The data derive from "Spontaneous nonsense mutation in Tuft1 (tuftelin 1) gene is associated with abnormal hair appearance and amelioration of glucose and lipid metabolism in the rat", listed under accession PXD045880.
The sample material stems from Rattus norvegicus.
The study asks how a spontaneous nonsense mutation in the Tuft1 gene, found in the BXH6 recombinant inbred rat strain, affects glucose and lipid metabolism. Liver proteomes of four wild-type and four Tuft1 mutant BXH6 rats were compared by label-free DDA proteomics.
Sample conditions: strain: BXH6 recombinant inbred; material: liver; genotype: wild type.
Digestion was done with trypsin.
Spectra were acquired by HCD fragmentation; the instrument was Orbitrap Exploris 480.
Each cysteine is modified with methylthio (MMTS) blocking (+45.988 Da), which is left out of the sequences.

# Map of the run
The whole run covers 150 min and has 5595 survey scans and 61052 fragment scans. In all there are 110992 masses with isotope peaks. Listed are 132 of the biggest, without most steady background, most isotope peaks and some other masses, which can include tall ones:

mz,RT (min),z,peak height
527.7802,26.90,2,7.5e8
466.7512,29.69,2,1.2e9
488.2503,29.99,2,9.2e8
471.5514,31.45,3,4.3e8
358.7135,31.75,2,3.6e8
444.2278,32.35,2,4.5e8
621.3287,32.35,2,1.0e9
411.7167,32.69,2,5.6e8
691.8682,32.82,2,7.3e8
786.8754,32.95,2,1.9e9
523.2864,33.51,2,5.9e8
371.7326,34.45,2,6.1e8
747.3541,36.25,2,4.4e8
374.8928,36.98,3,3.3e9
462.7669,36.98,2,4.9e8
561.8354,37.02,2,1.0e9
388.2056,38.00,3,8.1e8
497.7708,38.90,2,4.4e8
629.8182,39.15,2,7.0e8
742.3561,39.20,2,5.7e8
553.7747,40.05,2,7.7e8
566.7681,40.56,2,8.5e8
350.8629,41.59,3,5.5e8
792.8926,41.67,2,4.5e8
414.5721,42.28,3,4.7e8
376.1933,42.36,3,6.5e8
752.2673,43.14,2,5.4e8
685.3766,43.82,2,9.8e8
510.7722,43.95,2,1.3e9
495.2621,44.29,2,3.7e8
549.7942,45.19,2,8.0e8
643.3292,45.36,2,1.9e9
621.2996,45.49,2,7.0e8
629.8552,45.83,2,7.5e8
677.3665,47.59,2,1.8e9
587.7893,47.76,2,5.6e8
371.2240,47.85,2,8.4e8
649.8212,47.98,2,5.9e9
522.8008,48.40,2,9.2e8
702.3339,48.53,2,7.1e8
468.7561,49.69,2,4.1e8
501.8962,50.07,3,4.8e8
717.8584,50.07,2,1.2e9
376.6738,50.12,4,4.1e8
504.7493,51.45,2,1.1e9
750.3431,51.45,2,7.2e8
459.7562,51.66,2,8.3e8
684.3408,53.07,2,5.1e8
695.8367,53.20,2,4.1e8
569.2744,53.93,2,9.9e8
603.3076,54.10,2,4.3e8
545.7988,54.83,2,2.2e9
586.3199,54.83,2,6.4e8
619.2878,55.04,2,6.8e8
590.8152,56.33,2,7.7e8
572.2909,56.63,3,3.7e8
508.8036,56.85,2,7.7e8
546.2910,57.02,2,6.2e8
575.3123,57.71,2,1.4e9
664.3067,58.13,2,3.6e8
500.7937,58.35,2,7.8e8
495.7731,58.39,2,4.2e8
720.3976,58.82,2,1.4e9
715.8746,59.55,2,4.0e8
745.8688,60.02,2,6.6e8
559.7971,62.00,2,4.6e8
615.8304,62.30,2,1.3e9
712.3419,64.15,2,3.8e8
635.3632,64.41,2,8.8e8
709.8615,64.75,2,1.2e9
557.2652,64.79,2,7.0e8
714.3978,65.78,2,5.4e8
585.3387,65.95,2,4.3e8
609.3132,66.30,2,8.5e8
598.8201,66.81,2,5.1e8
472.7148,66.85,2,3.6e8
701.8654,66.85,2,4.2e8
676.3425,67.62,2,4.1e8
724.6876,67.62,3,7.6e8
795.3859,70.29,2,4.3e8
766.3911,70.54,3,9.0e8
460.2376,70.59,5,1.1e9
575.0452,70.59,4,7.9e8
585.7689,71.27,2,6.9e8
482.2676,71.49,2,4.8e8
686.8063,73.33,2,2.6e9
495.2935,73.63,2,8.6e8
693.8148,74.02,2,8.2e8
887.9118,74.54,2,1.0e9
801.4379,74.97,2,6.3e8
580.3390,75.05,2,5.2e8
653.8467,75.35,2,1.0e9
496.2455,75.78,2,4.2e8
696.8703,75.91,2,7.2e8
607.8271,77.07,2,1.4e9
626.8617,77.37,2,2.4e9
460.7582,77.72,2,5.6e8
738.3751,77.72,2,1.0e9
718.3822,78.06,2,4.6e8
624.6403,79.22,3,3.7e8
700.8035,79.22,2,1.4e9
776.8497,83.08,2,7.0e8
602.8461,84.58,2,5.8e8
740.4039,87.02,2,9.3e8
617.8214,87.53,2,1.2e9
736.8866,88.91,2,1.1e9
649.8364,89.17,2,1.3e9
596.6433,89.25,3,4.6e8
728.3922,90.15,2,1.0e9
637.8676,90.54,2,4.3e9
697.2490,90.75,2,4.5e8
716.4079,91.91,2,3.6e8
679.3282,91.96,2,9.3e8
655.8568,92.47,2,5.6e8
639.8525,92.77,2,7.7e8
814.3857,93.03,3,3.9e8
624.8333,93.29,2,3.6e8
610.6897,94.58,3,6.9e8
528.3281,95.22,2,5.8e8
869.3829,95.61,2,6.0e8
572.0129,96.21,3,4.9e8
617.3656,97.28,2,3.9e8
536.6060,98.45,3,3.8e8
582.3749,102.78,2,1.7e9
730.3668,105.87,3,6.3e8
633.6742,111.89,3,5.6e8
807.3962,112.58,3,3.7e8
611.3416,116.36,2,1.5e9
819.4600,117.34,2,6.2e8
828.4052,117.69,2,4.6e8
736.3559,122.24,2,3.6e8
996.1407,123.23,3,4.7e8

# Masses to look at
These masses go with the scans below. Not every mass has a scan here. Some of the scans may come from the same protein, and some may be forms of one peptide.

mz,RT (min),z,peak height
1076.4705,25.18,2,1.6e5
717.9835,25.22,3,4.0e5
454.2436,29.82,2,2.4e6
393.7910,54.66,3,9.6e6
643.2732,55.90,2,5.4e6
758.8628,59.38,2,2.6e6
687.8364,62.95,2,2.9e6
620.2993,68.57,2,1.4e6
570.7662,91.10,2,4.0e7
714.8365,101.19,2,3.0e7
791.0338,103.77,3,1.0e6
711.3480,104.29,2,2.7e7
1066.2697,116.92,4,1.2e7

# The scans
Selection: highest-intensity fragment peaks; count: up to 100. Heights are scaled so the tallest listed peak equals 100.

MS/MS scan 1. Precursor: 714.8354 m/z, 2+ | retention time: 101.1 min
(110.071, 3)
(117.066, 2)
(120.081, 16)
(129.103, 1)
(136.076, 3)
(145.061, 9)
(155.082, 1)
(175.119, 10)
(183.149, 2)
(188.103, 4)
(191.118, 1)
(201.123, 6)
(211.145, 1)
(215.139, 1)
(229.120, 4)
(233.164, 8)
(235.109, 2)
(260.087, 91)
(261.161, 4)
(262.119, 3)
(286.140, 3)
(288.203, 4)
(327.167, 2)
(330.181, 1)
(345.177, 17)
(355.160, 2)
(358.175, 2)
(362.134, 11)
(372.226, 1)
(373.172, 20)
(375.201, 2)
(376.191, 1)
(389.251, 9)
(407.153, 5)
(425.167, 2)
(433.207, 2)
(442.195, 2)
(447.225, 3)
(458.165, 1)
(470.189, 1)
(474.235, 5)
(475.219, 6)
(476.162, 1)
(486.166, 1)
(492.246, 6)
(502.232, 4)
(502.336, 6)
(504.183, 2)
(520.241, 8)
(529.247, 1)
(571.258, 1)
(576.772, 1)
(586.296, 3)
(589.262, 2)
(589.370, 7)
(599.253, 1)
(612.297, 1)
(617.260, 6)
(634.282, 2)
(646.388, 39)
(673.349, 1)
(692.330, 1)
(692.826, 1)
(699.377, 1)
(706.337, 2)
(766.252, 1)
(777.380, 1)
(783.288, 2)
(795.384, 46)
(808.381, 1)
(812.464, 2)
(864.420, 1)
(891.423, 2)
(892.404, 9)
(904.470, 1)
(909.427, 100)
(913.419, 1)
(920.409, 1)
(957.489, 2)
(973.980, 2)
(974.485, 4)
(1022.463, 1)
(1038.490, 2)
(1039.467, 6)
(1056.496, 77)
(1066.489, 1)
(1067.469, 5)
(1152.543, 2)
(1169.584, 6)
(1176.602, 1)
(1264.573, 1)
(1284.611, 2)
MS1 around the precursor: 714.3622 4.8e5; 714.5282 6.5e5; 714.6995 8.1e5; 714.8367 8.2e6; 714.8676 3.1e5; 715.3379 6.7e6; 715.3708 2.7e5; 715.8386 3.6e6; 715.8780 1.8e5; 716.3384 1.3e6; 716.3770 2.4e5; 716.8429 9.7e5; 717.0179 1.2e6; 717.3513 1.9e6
Annotated peaks: [(175.119, "y1"), (288.203, "y2"), (389.251, "y3"), (502.336, "y4"), (589.370, "y5"), (646.388, "y6"), (795.384, "y7"), (909.427, "y8"), (1056.496, "y9"), (1169.584, "y10"), (1284.611, "y11"), (145.061, "b2"), (260.087, "b3"), (373.172, "b4"), (520.241, "b5"), (634.282, "b6"), (783.288, "b7"), (372.226, "y3-NH3"), (777.380, "y7-H2O"), (891.423, "y8-H2O"), (892.404, "y8-NH3"), (1038.490, "y9-H2O"), (1039.467, "y9-NH3"), (355.160, "b4-H2O"), (502.232, "b5-H2O"), (617.260, "b6-NH3"), (766.252, "b7-NH3"), (117.066, "a2"), (345.177, "a4"), (492.246, "a5"), (201.123, "int SL"), (215.139, "int LT"), (229.120, "int DL"), (233.164, "int LF-CO"), (261.161, "int LF"), (262.119, "int FN"), (286.140, "int GDL"), (375.201, "int LFN"), (433.207, "int GDLF"), (120.081, "F immonium")]
Proposed peptide: SGDLFNCGSLTIR
Estimated probability: 99%
Other possibilities: none in contention

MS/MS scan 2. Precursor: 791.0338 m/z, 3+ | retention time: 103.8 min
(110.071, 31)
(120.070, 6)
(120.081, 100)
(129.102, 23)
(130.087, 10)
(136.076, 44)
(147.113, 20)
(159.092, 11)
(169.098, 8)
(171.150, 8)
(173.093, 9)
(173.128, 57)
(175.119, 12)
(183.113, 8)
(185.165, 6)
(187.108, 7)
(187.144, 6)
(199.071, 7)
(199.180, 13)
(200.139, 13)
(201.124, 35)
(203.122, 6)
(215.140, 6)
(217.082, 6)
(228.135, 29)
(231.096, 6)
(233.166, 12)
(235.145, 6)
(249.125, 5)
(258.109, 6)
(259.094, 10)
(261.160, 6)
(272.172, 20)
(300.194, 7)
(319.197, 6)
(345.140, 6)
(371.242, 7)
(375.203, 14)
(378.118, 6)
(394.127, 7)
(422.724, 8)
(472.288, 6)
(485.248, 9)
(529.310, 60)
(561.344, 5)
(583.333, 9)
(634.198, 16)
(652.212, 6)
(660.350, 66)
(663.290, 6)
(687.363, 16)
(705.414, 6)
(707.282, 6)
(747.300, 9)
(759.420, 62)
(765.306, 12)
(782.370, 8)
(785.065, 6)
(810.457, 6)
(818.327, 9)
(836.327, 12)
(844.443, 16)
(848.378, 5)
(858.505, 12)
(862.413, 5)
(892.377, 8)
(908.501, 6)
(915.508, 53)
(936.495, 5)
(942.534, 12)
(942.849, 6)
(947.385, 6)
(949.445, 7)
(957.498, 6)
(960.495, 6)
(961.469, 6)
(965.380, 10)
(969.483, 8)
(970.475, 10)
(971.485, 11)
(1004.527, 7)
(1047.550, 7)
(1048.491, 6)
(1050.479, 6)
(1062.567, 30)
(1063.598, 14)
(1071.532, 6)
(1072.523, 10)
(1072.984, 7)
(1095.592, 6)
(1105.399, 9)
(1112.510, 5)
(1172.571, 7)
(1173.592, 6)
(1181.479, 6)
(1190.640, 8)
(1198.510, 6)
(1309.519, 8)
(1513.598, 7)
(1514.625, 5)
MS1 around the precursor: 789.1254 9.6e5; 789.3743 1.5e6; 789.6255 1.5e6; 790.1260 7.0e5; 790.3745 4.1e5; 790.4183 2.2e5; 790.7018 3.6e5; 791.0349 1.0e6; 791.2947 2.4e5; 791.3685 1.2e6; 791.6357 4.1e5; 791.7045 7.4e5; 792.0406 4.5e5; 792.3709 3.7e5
Annotated peaks: [(175.119, "y1"), (272.172, "y2"), (371.242, "y3"), (472.288, "y4"), (529.310, "y5"), (660.350, "y6"), (759.420, "y7"), (915.508, "y9"), (1062.567, "y10"), (1190.640, "y11"), (259.094, "b2"), (652.212, "b5"), (836.327, "b7"), (965.380, "b8"), (1309.519, "b11"), (1513.598, "b13"), (228.135, "y4-NH3++"), (1048.491, "y19-NH3++"), (1112.510, "y20-H2O++"), (634.198, "b5-H2O"), (818.327, "b7-H2O"), (231.096, "a2"), (173.128, "int TV-CO"), (183.113, "int TV-H2O"), (199.071, "int ES-H2O"), (201.124, "int TV"), (217.082, "int ES"), (258.109, "int EQ"), (345.140, "int SEQ"), (394.127, "int YDD"), (120.081, "F immonium"), (136.076, "Y immonium")]
Proposed peptide: EEYDDLAESEQFGVVMGTVPR
Estimated probability: 99%
Other possibilities: none in contention

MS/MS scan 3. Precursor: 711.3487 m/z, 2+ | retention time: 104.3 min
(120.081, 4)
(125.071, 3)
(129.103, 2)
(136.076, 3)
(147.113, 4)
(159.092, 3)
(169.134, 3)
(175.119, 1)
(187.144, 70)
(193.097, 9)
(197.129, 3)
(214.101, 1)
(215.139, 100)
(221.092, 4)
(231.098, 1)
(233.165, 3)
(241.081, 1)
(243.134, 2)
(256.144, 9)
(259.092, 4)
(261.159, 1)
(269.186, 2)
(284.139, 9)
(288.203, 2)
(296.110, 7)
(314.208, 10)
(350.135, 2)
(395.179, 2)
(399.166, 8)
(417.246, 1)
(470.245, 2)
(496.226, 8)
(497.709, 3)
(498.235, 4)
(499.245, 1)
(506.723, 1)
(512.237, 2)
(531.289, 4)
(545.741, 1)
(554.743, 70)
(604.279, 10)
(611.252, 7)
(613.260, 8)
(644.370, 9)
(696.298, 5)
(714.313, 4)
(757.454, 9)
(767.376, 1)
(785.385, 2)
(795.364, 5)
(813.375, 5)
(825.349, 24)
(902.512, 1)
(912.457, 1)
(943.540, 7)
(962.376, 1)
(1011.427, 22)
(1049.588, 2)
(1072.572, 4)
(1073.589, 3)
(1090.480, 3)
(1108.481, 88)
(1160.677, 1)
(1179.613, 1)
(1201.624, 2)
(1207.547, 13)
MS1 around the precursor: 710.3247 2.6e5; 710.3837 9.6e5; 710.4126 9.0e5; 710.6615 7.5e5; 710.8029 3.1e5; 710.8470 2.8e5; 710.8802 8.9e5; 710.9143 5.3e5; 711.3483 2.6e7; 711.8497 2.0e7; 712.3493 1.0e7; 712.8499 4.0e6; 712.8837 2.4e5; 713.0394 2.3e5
Annotated peaks: [(147.113, "y1"), (296.110, "y2"), (395.179, "y3"), (496.226, "y4"), (611.252, "y5"), (825.349, "y7"), (1011.427, "y8"), (1108.481, "y9"), (554.743, "y9++"), (1207.547, "y10"), (604.279, "y10++"), (215.139, "b2"), (314.208, "b3"), (129.103, "y1-H2O"), (497.709, "y8-NH3++"), (1090.480, "y9-H2O"), (545.741, "y9-H2O++"), (197.129, "b2-H2O"), (187.144, "a2"), (256.144, "int PW-CO"), (284.139, "int PW"), (399.166, "int PWD"), (498.235, "int VPWD"), (613.260, "int PWDVD"), (714.313, "int PWDVDT"), (159.092, "W immonium")]
Proposed peptide: TIVPWDVDTVCK
Estimated probability: 99%
Other possibilities: none in contention
Probable second peptide in the scan: GYEEWLLNEIR (2+), giving y1 175.119, b2 221.092, y2 288.203, b3 350.135, y3 417.246, y4 531.289, y5 644.370, y6 757.454, y7 943.540, y8 1072.572, y9 1201.624

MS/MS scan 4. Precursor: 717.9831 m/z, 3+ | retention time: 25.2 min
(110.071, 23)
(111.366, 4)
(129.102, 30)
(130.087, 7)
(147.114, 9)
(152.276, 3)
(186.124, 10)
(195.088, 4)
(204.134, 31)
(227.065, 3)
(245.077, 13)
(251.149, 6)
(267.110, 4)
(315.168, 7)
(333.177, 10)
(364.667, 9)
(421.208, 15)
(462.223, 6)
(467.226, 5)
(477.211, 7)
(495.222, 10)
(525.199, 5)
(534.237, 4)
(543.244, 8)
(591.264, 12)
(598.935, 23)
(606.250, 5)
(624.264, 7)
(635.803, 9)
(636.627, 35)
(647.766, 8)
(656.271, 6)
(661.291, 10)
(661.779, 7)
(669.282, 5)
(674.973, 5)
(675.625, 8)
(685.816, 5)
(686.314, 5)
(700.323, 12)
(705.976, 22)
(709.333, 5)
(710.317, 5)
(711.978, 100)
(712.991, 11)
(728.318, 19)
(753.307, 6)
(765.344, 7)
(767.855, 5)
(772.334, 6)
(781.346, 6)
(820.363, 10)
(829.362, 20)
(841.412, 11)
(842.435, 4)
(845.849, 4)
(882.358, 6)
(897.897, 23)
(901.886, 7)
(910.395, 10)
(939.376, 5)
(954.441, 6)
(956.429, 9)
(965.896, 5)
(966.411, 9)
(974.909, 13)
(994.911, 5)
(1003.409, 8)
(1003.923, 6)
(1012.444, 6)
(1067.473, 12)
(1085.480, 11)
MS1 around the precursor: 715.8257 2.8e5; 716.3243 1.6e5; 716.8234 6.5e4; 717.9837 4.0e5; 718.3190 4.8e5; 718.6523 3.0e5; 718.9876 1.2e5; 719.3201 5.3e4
Annotated peaks: [(147.114, "y1"), (204.134, "y2"), (333.177, "y3"), (462.223, "y4"), (591.264, "y5"), (728.318, "y6"), (364.667, "y6++"), (841.412, "y7"), (421.208, "y7++"), (956.429, "y8"), (1085.480, "y9"), (543.244, "y9++"), (635.803, "y11++"), (700.323, "y12++"), (829.362, "y14++"), (897.897, "y15++"), (598.935, "y15+++"), (954.441, "y16++"), (636.627, "y16+++"), (674.973, "y17+++"), (245.077, "b2"), (495.222, "b4"), (624.264, "b5"), (753.307, "b6"), (882.358, "b7"), (939.376, "b8"), (1067.473, "b9"), (534.237, "b9++"), (656.271, "b11++"), (781.346, "b13++"), (845.849, "b14++"), (910.395, "b15++"), (974.909, "b16++"), (1003.409, "b17++"), (129.102, "y1-H2O"), (130.087, "y1-NH3"), (186.124, "y2-H2O"), (315.168, "y3-H2O"), (710.317, "y6-H2O"), (820.363, "y14-H2O++"), (227.065, "b2-H2O"), (477.211, "b4-H2O"), (606.250, "b5-H2O"), (647.766, "b11-NH3++"), (772.334, "b13-H2O++"), (901.886, "b15-NH3++"), (965.896, "b16-H2O++"), (966.411, "b16-NH3++"), (994.911, "b17-NH3++"), (467.226, "a4"), (711.978, "precursor-H2O+++"), (267.110, "int HE"), (525.199, "int HEEE"), (110.071, "H immonium")]
Proposed peptide: EDLHEEEGKEDLHEEEGK
Estimated probability: 99%
Other possibilities: none in contention

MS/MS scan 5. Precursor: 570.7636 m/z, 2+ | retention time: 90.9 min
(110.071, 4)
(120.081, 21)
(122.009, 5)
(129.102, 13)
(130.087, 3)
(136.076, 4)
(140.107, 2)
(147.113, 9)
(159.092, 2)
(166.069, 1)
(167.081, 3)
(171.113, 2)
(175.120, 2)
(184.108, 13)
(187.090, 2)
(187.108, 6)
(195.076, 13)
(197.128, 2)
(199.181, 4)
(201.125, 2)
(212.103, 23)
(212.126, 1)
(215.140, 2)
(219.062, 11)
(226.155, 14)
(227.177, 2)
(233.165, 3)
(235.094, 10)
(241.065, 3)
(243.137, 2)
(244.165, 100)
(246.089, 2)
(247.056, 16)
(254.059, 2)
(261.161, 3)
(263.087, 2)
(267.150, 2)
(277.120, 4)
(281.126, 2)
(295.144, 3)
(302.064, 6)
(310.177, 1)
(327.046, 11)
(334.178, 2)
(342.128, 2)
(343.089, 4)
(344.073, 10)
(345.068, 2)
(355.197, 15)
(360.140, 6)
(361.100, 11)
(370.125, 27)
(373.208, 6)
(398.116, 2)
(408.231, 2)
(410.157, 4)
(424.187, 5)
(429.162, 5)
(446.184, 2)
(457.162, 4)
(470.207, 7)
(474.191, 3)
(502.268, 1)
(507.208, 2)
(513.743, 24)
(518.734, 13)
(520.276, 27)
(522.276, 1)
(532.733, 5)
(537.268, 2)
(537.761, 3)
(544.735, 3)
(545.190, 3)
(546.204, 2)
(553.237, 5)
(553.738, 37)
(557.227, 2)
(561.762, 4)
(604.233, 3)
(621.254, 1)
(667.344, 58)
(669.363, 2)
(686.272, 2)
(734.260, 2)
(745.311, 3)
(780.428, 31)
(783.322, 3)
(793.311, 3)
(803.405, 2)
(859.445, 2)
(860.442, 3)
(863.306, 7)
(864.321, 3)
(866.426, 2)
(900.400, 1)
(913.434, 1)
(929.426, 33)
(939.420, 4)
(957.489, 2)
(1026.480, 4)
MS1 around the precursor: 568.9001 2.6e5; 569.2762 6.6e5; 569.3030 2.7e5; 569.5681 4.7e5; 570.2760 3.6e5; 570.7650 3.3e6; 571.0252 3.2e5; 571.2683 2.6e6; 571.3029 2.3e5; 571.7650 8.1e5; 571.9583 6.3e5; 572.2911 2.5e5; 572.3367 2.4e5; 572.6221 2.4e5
Annotated peaks: [(147.113, "y1"), (244.165, "y2"), (373.208, "y3"), (520.276, "y4"), (667.344, "y5"), (334.178, "y5++"), (780.428, "y6"), (929.426, "y7"), (1026.480, "y8"), (513.743, "y8++"), (212.103, "b2"), (361.100, "b3"), (621.254, "b5"), (129.102, "y1-H2O"), (130.087, "y1-NH3"), (226.155, "y2-H2O"), (355.197, "y3-H2O"), (502.268, "y4-H2O"), (195.076, "b2-NH3"), (343.089, "b3-H2O"), (344.073, "b3-NH3"), (457.162, "b4-NH3"), (184.108, "a2"), (561.762, "precursor-H2O++"), (219.062, "int PC-CO"), (233.165, "int IF-CO"), (235.094, "int CI-CO"), (247.056, "int PC"), (261.161, "int IF"), (263.087, "int CI"), (267.150, "int FF-CO"), (277.120, "int FE"), (295.144, "int FF"), (360.140, "int PCI"), (408.231, "int IFF"), (410.157, "int CIF"), (424.187, "int FFE"), (507.208, "int PCIF"), (537.268, "int IFFE"), (557.227, "int CIFF"), (783.322, "int PCIFFE"), (120.081, "F immonium")]
Proposed peptide: NPCIFFEPK
Estimated probability: 99%
Other possibilities: none in contention

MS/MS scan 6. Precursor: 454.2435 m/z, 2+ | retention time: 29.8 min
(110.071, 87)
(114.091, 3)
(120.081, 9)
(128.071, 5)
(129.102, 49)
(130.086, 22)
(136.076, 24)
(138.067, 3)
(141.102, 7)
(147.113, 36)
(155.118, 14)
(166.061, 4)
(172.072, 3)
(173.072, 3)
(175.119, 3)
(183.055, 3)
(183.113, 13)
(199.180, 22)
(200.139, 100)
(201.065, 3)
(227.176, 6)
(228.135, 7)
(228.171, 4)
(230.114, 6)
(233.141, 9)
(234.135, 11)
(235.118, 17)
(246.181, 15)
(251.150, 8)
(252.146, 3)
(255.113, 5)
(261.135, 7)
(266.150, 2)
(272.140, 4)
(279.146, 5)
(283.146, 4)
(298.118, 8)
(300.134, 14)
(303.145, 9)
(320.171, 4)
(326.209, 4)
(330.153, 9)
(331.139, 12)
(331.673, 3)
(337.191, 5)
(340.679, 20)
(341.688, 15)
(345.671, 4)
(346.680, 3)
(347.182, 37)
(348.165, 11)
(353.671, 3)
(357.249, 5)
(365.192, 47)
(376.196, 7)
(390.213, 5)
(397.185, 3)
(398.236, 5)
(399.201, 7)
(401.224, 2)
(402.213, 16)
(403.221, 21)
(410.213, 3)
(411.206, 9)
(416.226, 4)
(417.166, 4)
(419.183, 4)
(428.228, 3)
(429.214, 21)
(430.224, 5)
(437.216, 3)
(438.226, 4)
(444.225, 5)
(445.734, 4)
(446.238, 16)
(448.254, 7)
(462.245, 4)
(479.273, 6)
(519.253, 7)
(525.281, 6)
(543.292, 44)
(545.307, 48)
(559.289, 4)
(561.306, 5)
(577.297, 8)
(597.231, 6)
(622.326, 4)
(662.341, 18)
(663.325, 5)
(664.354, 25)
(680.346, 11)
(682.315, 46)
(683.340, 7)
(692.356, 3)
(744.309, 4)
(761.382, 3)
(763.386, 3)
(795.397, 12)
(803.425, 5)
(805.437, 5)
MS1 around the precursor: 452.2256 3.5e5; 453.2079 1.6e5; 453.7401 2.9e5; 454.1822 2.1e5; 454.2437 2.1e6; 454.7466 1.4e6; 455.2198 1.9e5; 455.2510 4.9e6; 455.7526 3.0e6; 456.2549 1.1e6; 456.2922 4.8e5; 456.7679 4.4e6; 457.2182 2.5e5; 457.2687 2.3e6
Annotated peaks: [(147.113, "y1"), (365.192, "y3"), (680.346, "y6"), (340.679, "y6++"), (228.135, "b2"), (543.292, "b5"), (761.382, "b7"), (129.102, "y1-H2O"), (130.086, "y1-NH3"), (348.165, "y3-NH3"), (663.325, "y6-NH3"), (525.281, "b5-H2O"), (200.139, "a2"), (445.734, "precursor-NH3++")]
Proposed peptide: INAMLM[Oxidation]AK
Estimated probability: 35%
Other possibilities: INAM[Oxidation]LMAK, probability 20%
The peaks do not settle the modification site.

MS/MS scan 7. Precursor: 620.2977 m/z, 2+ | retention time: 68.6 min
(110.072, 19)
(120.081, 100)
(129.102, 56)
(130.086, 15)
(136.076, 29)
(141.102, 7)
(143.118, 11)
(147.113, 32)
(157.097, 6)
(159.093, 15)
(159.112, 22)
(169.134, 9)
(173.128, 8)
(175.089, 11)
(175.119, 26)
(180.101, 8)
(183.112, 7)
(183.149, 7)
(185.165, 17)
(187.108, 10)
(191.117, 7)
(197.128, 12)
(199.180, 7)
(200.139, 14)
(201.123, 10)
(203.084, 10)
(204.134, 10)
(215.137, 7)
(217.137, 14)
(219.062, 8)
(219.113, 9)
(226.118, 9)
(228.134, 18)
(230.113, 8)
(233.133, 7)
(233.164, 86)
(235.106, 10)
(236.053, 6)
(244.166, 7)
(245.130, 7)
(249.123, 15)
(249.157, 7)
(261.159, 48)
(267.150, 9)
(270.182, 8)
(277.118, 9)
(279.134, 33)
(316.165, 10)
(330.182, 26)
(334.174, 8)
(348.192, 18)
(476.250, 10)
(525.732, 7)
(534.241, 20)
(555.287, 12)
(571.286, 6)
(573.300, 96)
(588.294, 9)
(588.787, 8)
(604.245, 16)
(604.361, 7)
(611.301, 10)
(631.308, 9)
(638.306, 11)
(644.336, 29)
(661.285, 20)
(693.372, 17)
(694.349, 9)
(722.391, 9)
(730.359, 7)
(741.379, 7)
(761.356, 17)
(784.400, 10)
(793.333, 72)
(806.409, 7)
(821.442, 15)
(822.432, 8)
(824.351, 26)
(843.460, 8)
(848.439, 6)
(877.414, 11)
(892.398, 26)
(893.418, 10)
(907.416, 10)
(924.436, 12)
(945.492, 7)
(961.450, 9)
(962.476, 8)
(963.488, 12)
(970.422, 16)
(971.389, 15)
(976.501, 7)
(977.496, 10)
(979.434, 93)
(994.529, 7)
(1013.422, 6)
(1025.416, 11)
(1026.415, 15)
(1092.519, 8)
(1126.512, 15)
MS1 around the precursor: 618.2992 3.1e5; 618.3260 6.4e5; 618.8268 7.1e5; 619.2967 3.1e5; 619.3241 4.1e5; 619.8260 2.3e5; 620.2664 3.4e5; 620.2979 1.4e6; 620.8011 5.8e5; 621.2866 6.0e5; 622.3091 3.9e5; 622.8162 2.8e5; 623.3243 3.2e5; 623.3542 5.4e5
Annotated peaks: [(147.113, "y1"), (204.134, "y2"), (476.250, "y6"), (573.300, "y7"), (644.336, "y8"), (793.333, "y9"), (892.398, "y10"), (979.434, "y11"), (1126.512, "y12"), (261.159, "b2"), (348.192, "b3"), (129.102, "y1-H2O"), (130.086, "y1-NH3"), (187.108, "y2-NH3"), (230.113, "y6-NH3++"), (555.287, "y7-H2O"), (330.182, "b3-H2O"), (233.164, "a2"), (226.118, "int APG"), (235.106, "int FS"), (316.165, "int FSV-H2O"), (334.174, "int FSV"), (120.081, "F immonium")]
Proposed peptide: IFSVCAPGGGTGK
Estimated probability: 99%
Other possibilities: none in contention

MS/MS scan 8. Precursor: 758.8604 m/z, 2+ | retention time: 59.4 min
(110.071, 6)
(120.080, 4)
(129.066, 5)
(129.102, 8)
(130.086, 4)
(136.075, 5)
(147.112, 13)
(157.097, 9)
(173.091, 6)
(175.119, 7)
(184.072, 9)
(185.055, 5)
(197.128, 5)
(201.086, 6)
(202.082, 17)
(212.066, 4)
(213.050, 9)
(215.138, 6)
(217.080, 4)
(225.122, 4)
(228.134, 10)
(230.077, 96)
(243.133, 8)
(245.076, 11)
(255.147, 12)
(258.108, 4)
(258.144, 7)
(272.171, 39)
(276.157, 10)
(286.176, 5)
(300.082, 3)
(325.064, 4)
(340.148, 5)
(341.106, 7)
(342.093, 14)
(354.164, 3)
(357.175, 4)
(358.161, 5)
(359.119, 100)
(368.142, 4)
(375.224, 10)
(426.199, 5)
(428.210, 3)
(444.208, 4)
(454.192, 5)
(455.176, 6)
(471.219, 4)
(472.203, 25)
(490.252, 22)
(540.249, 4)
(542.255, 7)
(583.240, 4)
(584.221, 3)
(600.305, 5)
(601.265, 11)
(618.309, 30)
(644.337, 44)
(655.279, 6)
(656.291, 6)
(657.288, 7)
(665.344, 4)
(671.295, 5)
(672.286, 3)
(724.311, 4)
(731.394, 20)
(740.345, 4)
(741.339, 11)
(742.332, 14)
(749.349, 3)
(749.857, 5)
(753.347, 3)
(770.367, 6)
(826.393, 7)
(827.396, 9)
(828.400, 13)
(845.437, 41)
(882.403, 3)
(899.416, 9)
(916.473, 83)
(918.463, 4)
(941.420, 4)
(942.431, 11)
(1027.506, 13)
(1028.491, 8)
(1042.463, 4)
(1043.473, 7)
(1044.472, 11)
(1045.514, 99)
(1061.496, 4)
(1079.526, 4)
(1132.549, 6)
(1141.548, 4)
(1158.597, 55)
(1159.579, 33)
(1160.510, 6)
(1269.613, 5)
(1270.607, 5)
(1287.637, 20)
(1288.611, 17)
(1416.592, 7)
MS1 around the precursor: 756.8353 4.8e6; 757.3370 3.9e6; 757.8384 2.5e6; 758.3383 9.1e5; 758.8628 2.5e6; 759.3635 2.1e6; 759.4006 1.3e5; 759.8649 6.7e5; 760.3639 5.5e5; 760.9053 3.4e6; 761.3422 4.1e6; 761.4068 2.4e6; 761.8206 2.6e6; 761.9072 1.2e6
Annotated peaks: [(147.112, "y1"), (276.157, "y2"), (375.224, "y3"), (490.252, "y4"), (618.309, "y5"), (731.394, "y6"), (845.437, "y7"), (916.473, "y8"), (1045.514, "y9"), (1158.597, "y10"), (1287.637, "y11"), (230.077, "b2"), (359.119, "b3"), (472.203, "b4"), (672.286, "b6"), (899.416, "b8"), (129.102, "y1-H2O"), (130.086, "y1-NH3"), (258.144, "y2-H2O"), (600.305, "y5-H2O"), (828.400, "y7-NH3"), (1027.506, "y9-H2O"), (1028.491, "y9-NH3"), (1270.607, "y11-NH3"), (212.066, "b2-H2O"), (213.050, "b2-NH3"), (341.106, "b3-H2O"), (342.093, "b3-NH3"), (454.192, "b4-H2O"), (455.176, "b4-NH3"), (583.240, "b5-H2O"), (584.221, "b5-NH3"), (202.082, "a2"), (444.208, "a4"), (749.857, "precursor-H2O++"), (173.091, "int EA-CO"), (201.086, "int EA"), (215.138, "int EL-CO"), (217.080, "int DE-CO"), (225.122, "int EL-H2O"), (228.134, "int NI"), (243.133, "int EL"), (245.076, "int DE"), (340.148, "int DEL-H2O"), (357.175, "int IQD"), (358.161, "int DEL"), (471.219, "int NIQD")]
Proposed peptide: NDELEANIQDVEK
Estimated probability: 99%
Other possibilities: none in contention

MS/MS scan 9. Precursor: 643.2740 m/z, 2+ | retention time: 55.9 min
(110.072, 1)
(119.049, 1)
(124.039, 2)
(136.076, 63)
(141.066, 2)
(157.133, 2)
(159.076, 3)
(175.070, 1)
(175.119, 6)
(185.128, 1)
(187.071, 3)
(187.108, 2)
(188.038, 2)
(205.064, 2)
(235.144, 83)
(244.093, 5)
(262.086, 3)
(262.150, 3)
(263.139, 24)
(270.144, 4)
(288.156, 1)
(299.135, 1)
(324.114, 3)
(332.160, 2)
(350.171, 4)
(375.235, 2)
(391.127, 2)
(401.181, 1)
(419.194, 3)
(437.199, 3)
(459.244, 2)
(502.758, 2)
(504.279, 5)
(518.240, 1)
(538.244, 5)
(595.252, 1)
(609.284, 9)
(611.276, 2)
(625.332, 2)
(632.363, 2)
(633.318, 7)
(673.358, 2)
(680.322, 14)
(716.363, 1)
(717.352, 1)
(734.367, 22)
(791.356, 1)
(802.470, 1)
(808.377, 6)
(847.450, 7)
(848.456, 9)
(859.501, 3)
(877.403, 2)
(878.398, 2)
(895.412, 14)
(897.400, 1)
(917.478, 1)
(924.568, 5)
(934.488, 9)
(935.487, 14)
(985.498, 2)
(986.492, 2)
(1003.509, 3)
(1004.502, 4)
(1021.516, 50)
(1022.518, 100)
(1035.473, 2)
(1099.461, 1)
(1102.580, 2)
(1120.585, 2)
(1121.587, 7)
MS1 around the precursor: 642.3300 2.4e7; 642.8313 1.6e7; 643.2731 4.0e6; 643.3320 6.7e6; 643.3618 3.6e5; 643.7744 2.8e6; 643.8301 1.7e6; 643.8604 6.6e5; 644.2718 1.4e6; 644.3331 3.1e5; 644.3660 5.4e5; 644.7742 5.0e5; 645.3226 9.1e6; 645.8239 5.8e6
Annotated peaks: [(175.119, "y1"), (324.114, "y2"), (437.199, "y3"), (538.244, "y4"), (609.284, "y5"), (680.322, "y6"), (808.377, "y7"), (895.412, "y8"), (1099.461, "y10"), (187.071, "b2"), (244.093, "b3"), (391.127, "b4"), (791.356, "y7-NH3"), (877.403, "y8-H2O"), (1035.473, "y10-CH4SO"), (159.076, "a2"), (878.398, "y8-H2O iso1")]
Proposed peptide: GEGM[Oxidation]SQAATICR
Estimated probability: 90%
Other possibilities: none in contention
Probable second peptide in the scan: YVSSLTEEISR (2+), giving y2 262.150, b2 263.139, b3 350.171, y3 375.235, y4 504.279, y5 633.318, y6 734.367, y7 847.450, y8 934.488, y9 1021.516, y10 1120.585

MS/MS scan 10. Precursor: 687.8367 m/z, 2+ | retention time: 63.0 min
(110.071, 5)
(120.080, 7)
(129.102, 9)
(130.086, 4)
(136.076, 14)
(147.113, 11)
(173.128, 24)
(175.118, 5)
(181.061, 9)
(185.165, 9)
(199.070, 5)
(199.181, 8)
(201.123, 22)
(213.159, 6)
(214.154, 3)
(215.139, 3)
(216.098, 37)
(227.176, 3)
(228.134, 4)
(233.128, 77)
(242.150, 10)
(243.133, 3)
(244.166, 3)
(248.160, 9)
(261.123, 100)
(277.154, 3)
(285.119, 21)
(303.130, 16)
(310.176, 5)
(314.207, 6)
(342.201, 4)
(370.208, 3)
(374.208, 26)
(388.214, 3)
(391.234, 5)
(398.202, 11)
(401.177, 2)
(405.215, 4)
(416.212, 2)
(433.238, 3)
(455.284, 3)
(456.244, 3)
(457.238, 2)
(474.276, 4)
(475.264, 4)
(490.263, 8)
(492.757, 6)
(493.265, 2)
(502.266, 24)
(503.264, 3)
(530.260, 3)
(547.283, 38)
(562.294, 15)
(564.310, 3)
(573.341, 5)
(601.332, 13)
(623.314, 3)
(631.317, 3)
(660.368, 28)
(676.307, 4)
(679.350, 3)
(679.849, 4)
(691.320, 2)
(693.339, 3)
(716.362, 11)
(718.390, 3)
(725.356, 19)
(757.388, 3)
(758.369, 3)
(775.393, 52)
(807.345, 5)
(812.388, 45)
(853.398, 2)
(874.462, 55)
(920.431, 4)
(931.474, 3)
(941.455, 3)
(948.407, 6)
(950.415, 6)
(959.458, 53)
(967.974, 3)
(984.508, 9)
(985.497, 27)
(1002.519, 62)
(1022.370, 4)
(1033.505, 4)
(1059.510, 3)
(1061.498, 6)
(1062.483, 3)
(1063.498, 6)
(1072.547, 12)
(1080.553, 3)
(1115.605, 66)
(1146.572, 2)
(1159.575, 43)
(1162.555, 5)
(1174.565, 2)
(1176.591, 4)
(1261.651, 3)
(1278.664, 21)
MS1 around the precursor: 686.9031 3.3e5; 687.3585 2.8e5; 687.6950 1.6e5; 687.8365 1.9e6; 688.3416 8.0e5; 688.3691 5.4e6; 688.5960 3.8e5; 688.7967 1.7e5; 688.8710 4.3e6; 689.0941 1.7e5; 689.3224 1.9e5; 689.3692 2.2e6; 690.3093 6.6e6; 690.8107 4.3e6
Annotated peaks: [(175.118, "y1"), (475.264, "y4"), (562.294, "y5"), (725.356, "y6"), (812.388, "y7"), (959.458, "y8"), (1072.547, "y9"), (1159.575, "y10"), (216.098, "b2"), (303.130, "b3"), (416.212, "b4"), (941.455, "y8-H2O"), (199.070, "b2-NH3"), (285.119, "b3-H2O"), (398.202, "b4-H2O"), (120.080, "F immonium"), (136.076, "Y immonium")]
Proposed peptide: SQSLFSYSVNSR
Estimated probability: 99%
Other possibilities: none in contention

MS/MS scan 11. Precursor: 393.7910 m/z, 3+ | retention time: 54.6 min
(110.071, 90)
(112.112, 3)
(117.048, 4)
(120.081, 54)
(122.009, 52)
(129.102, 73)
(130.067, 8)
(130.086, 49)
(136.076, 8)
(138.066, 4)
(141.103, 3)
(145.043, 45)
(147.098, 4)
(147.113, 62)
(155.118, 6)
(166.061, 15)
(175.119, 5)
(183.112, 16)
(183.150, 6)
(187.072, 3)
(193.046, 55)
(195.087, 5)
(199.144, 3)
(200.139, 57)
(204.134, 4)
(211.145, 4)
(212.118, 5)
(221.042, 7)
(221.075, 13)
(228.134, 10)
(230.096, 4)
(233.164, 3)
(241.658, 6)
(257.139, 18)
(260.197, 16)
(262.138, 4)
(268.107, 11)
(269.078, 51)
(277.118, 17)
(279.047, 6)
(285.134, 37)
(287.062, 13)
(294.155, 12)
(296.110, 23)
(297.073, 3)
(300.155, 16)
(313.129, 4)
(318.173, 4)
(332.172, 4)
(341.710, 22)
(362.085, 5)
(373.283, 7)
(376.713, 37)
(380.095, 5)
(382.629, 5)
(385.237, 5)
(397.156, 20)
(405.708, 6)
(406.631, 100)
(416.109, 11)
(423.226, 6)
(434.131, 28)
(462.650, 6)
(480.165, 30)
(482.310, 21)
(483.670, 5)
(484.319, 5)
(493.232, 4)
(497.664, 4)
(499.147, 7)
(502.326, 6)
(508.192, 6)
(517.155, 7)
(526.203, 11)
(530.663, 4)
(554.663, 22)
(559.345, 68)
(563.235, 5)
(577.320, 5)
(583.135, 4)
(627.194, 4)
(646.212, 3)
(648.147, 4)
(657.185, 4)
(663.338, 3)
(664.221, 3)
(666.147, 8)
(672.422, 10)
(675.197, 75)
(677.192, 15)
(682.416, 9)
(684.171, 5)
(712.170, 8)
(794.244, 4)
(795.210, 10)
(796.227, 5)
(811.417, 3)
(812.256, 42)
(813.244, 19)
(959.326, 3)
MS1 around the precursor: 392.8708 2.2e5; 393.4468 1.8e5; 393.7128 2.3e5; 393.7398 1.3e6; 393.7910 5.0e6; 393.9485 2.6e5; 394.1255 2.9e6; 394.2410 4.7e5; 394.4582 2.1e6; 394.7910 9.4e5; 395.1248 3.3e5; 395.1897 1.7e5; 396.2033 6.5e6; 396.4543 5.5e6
Annotated peaks: [(147.113, "y1"), (296.110, "y2"), (397.156, "y3"), (526.203, "y4"), (675.197, "y5"), (812.256, "y6"), (406.631, "y6++"), (959.326, "y7"), (480.165, "y7++"), (554.663, "y8++"), (221.042, "b2"), (129.102, "y1-H2O"), (130.086, "y1-NH3"), (508.192, "y4-H2O"), (657.185, "y5-H2O"), (794.244, "y6-H2O"), (193.046, "a2"), (362.085, "int CET-H2O"), (380.095, "int CET"), (434.131, "int CFH"), (517.155, "int HCET"), (110.071, "H immonium"), (120.081, "F immonium")]
Proposed peptide: ACFHCETCK
Estimated probability: 99%
Other possibilities: none in contention

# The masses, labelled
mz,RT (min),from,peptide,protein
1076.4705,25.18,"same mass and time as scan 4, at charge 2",EDLHEEEGKEDLHEEEGK,Hmgn5
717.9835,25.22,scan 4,EDLHEEEGKEDLHEEEGK,Hmgn5
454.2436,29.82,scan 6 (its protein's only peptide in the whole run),INAMLM[Oxidation]AK (only a guess),"Khdc4, if the peptide is right (rests on one peptide)"
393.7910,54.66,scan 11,ACFHCETCK,Lasp1
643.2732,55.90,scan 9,GEGM[Oxidation]SQAATICR,Fah
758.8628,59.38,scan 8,NDELEANIQDVEK,Hmgn5
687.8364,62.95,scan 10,SQSLFSYSVNSR,Apcs
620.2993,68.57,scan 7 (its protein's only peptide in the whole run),IFSVCAPGGGTGK,Lrat (rests on one peptide)
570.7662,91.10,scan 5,NPCIFFEPK,Bckdhb
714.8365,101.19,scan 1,SGDLFNCGSLTIR,Bckdhb
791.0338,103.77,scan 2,EEYDDLAESEQFGVVMGTVPR,Diaph1
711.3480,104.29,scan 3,TIVPWDVDTVCK,Bckdhb
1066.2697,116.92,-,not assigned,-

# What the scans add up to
- Scans 1, 3 and 5: 3 peptides of 2-oxoisovalerate dehydrogenase subunit beta, mitochondrial (Bckdhb, P35738). These scans cover residues 169-181, 231-239 and 304-315 of its 390 residues.
- Scans 4 and 8: 2 peptides of High mobility group nucleosome-binding domain-containing protein 5 (Hmgn5, B4F777). These scans cover residues 122-134 and 271-288 of its 429 residues.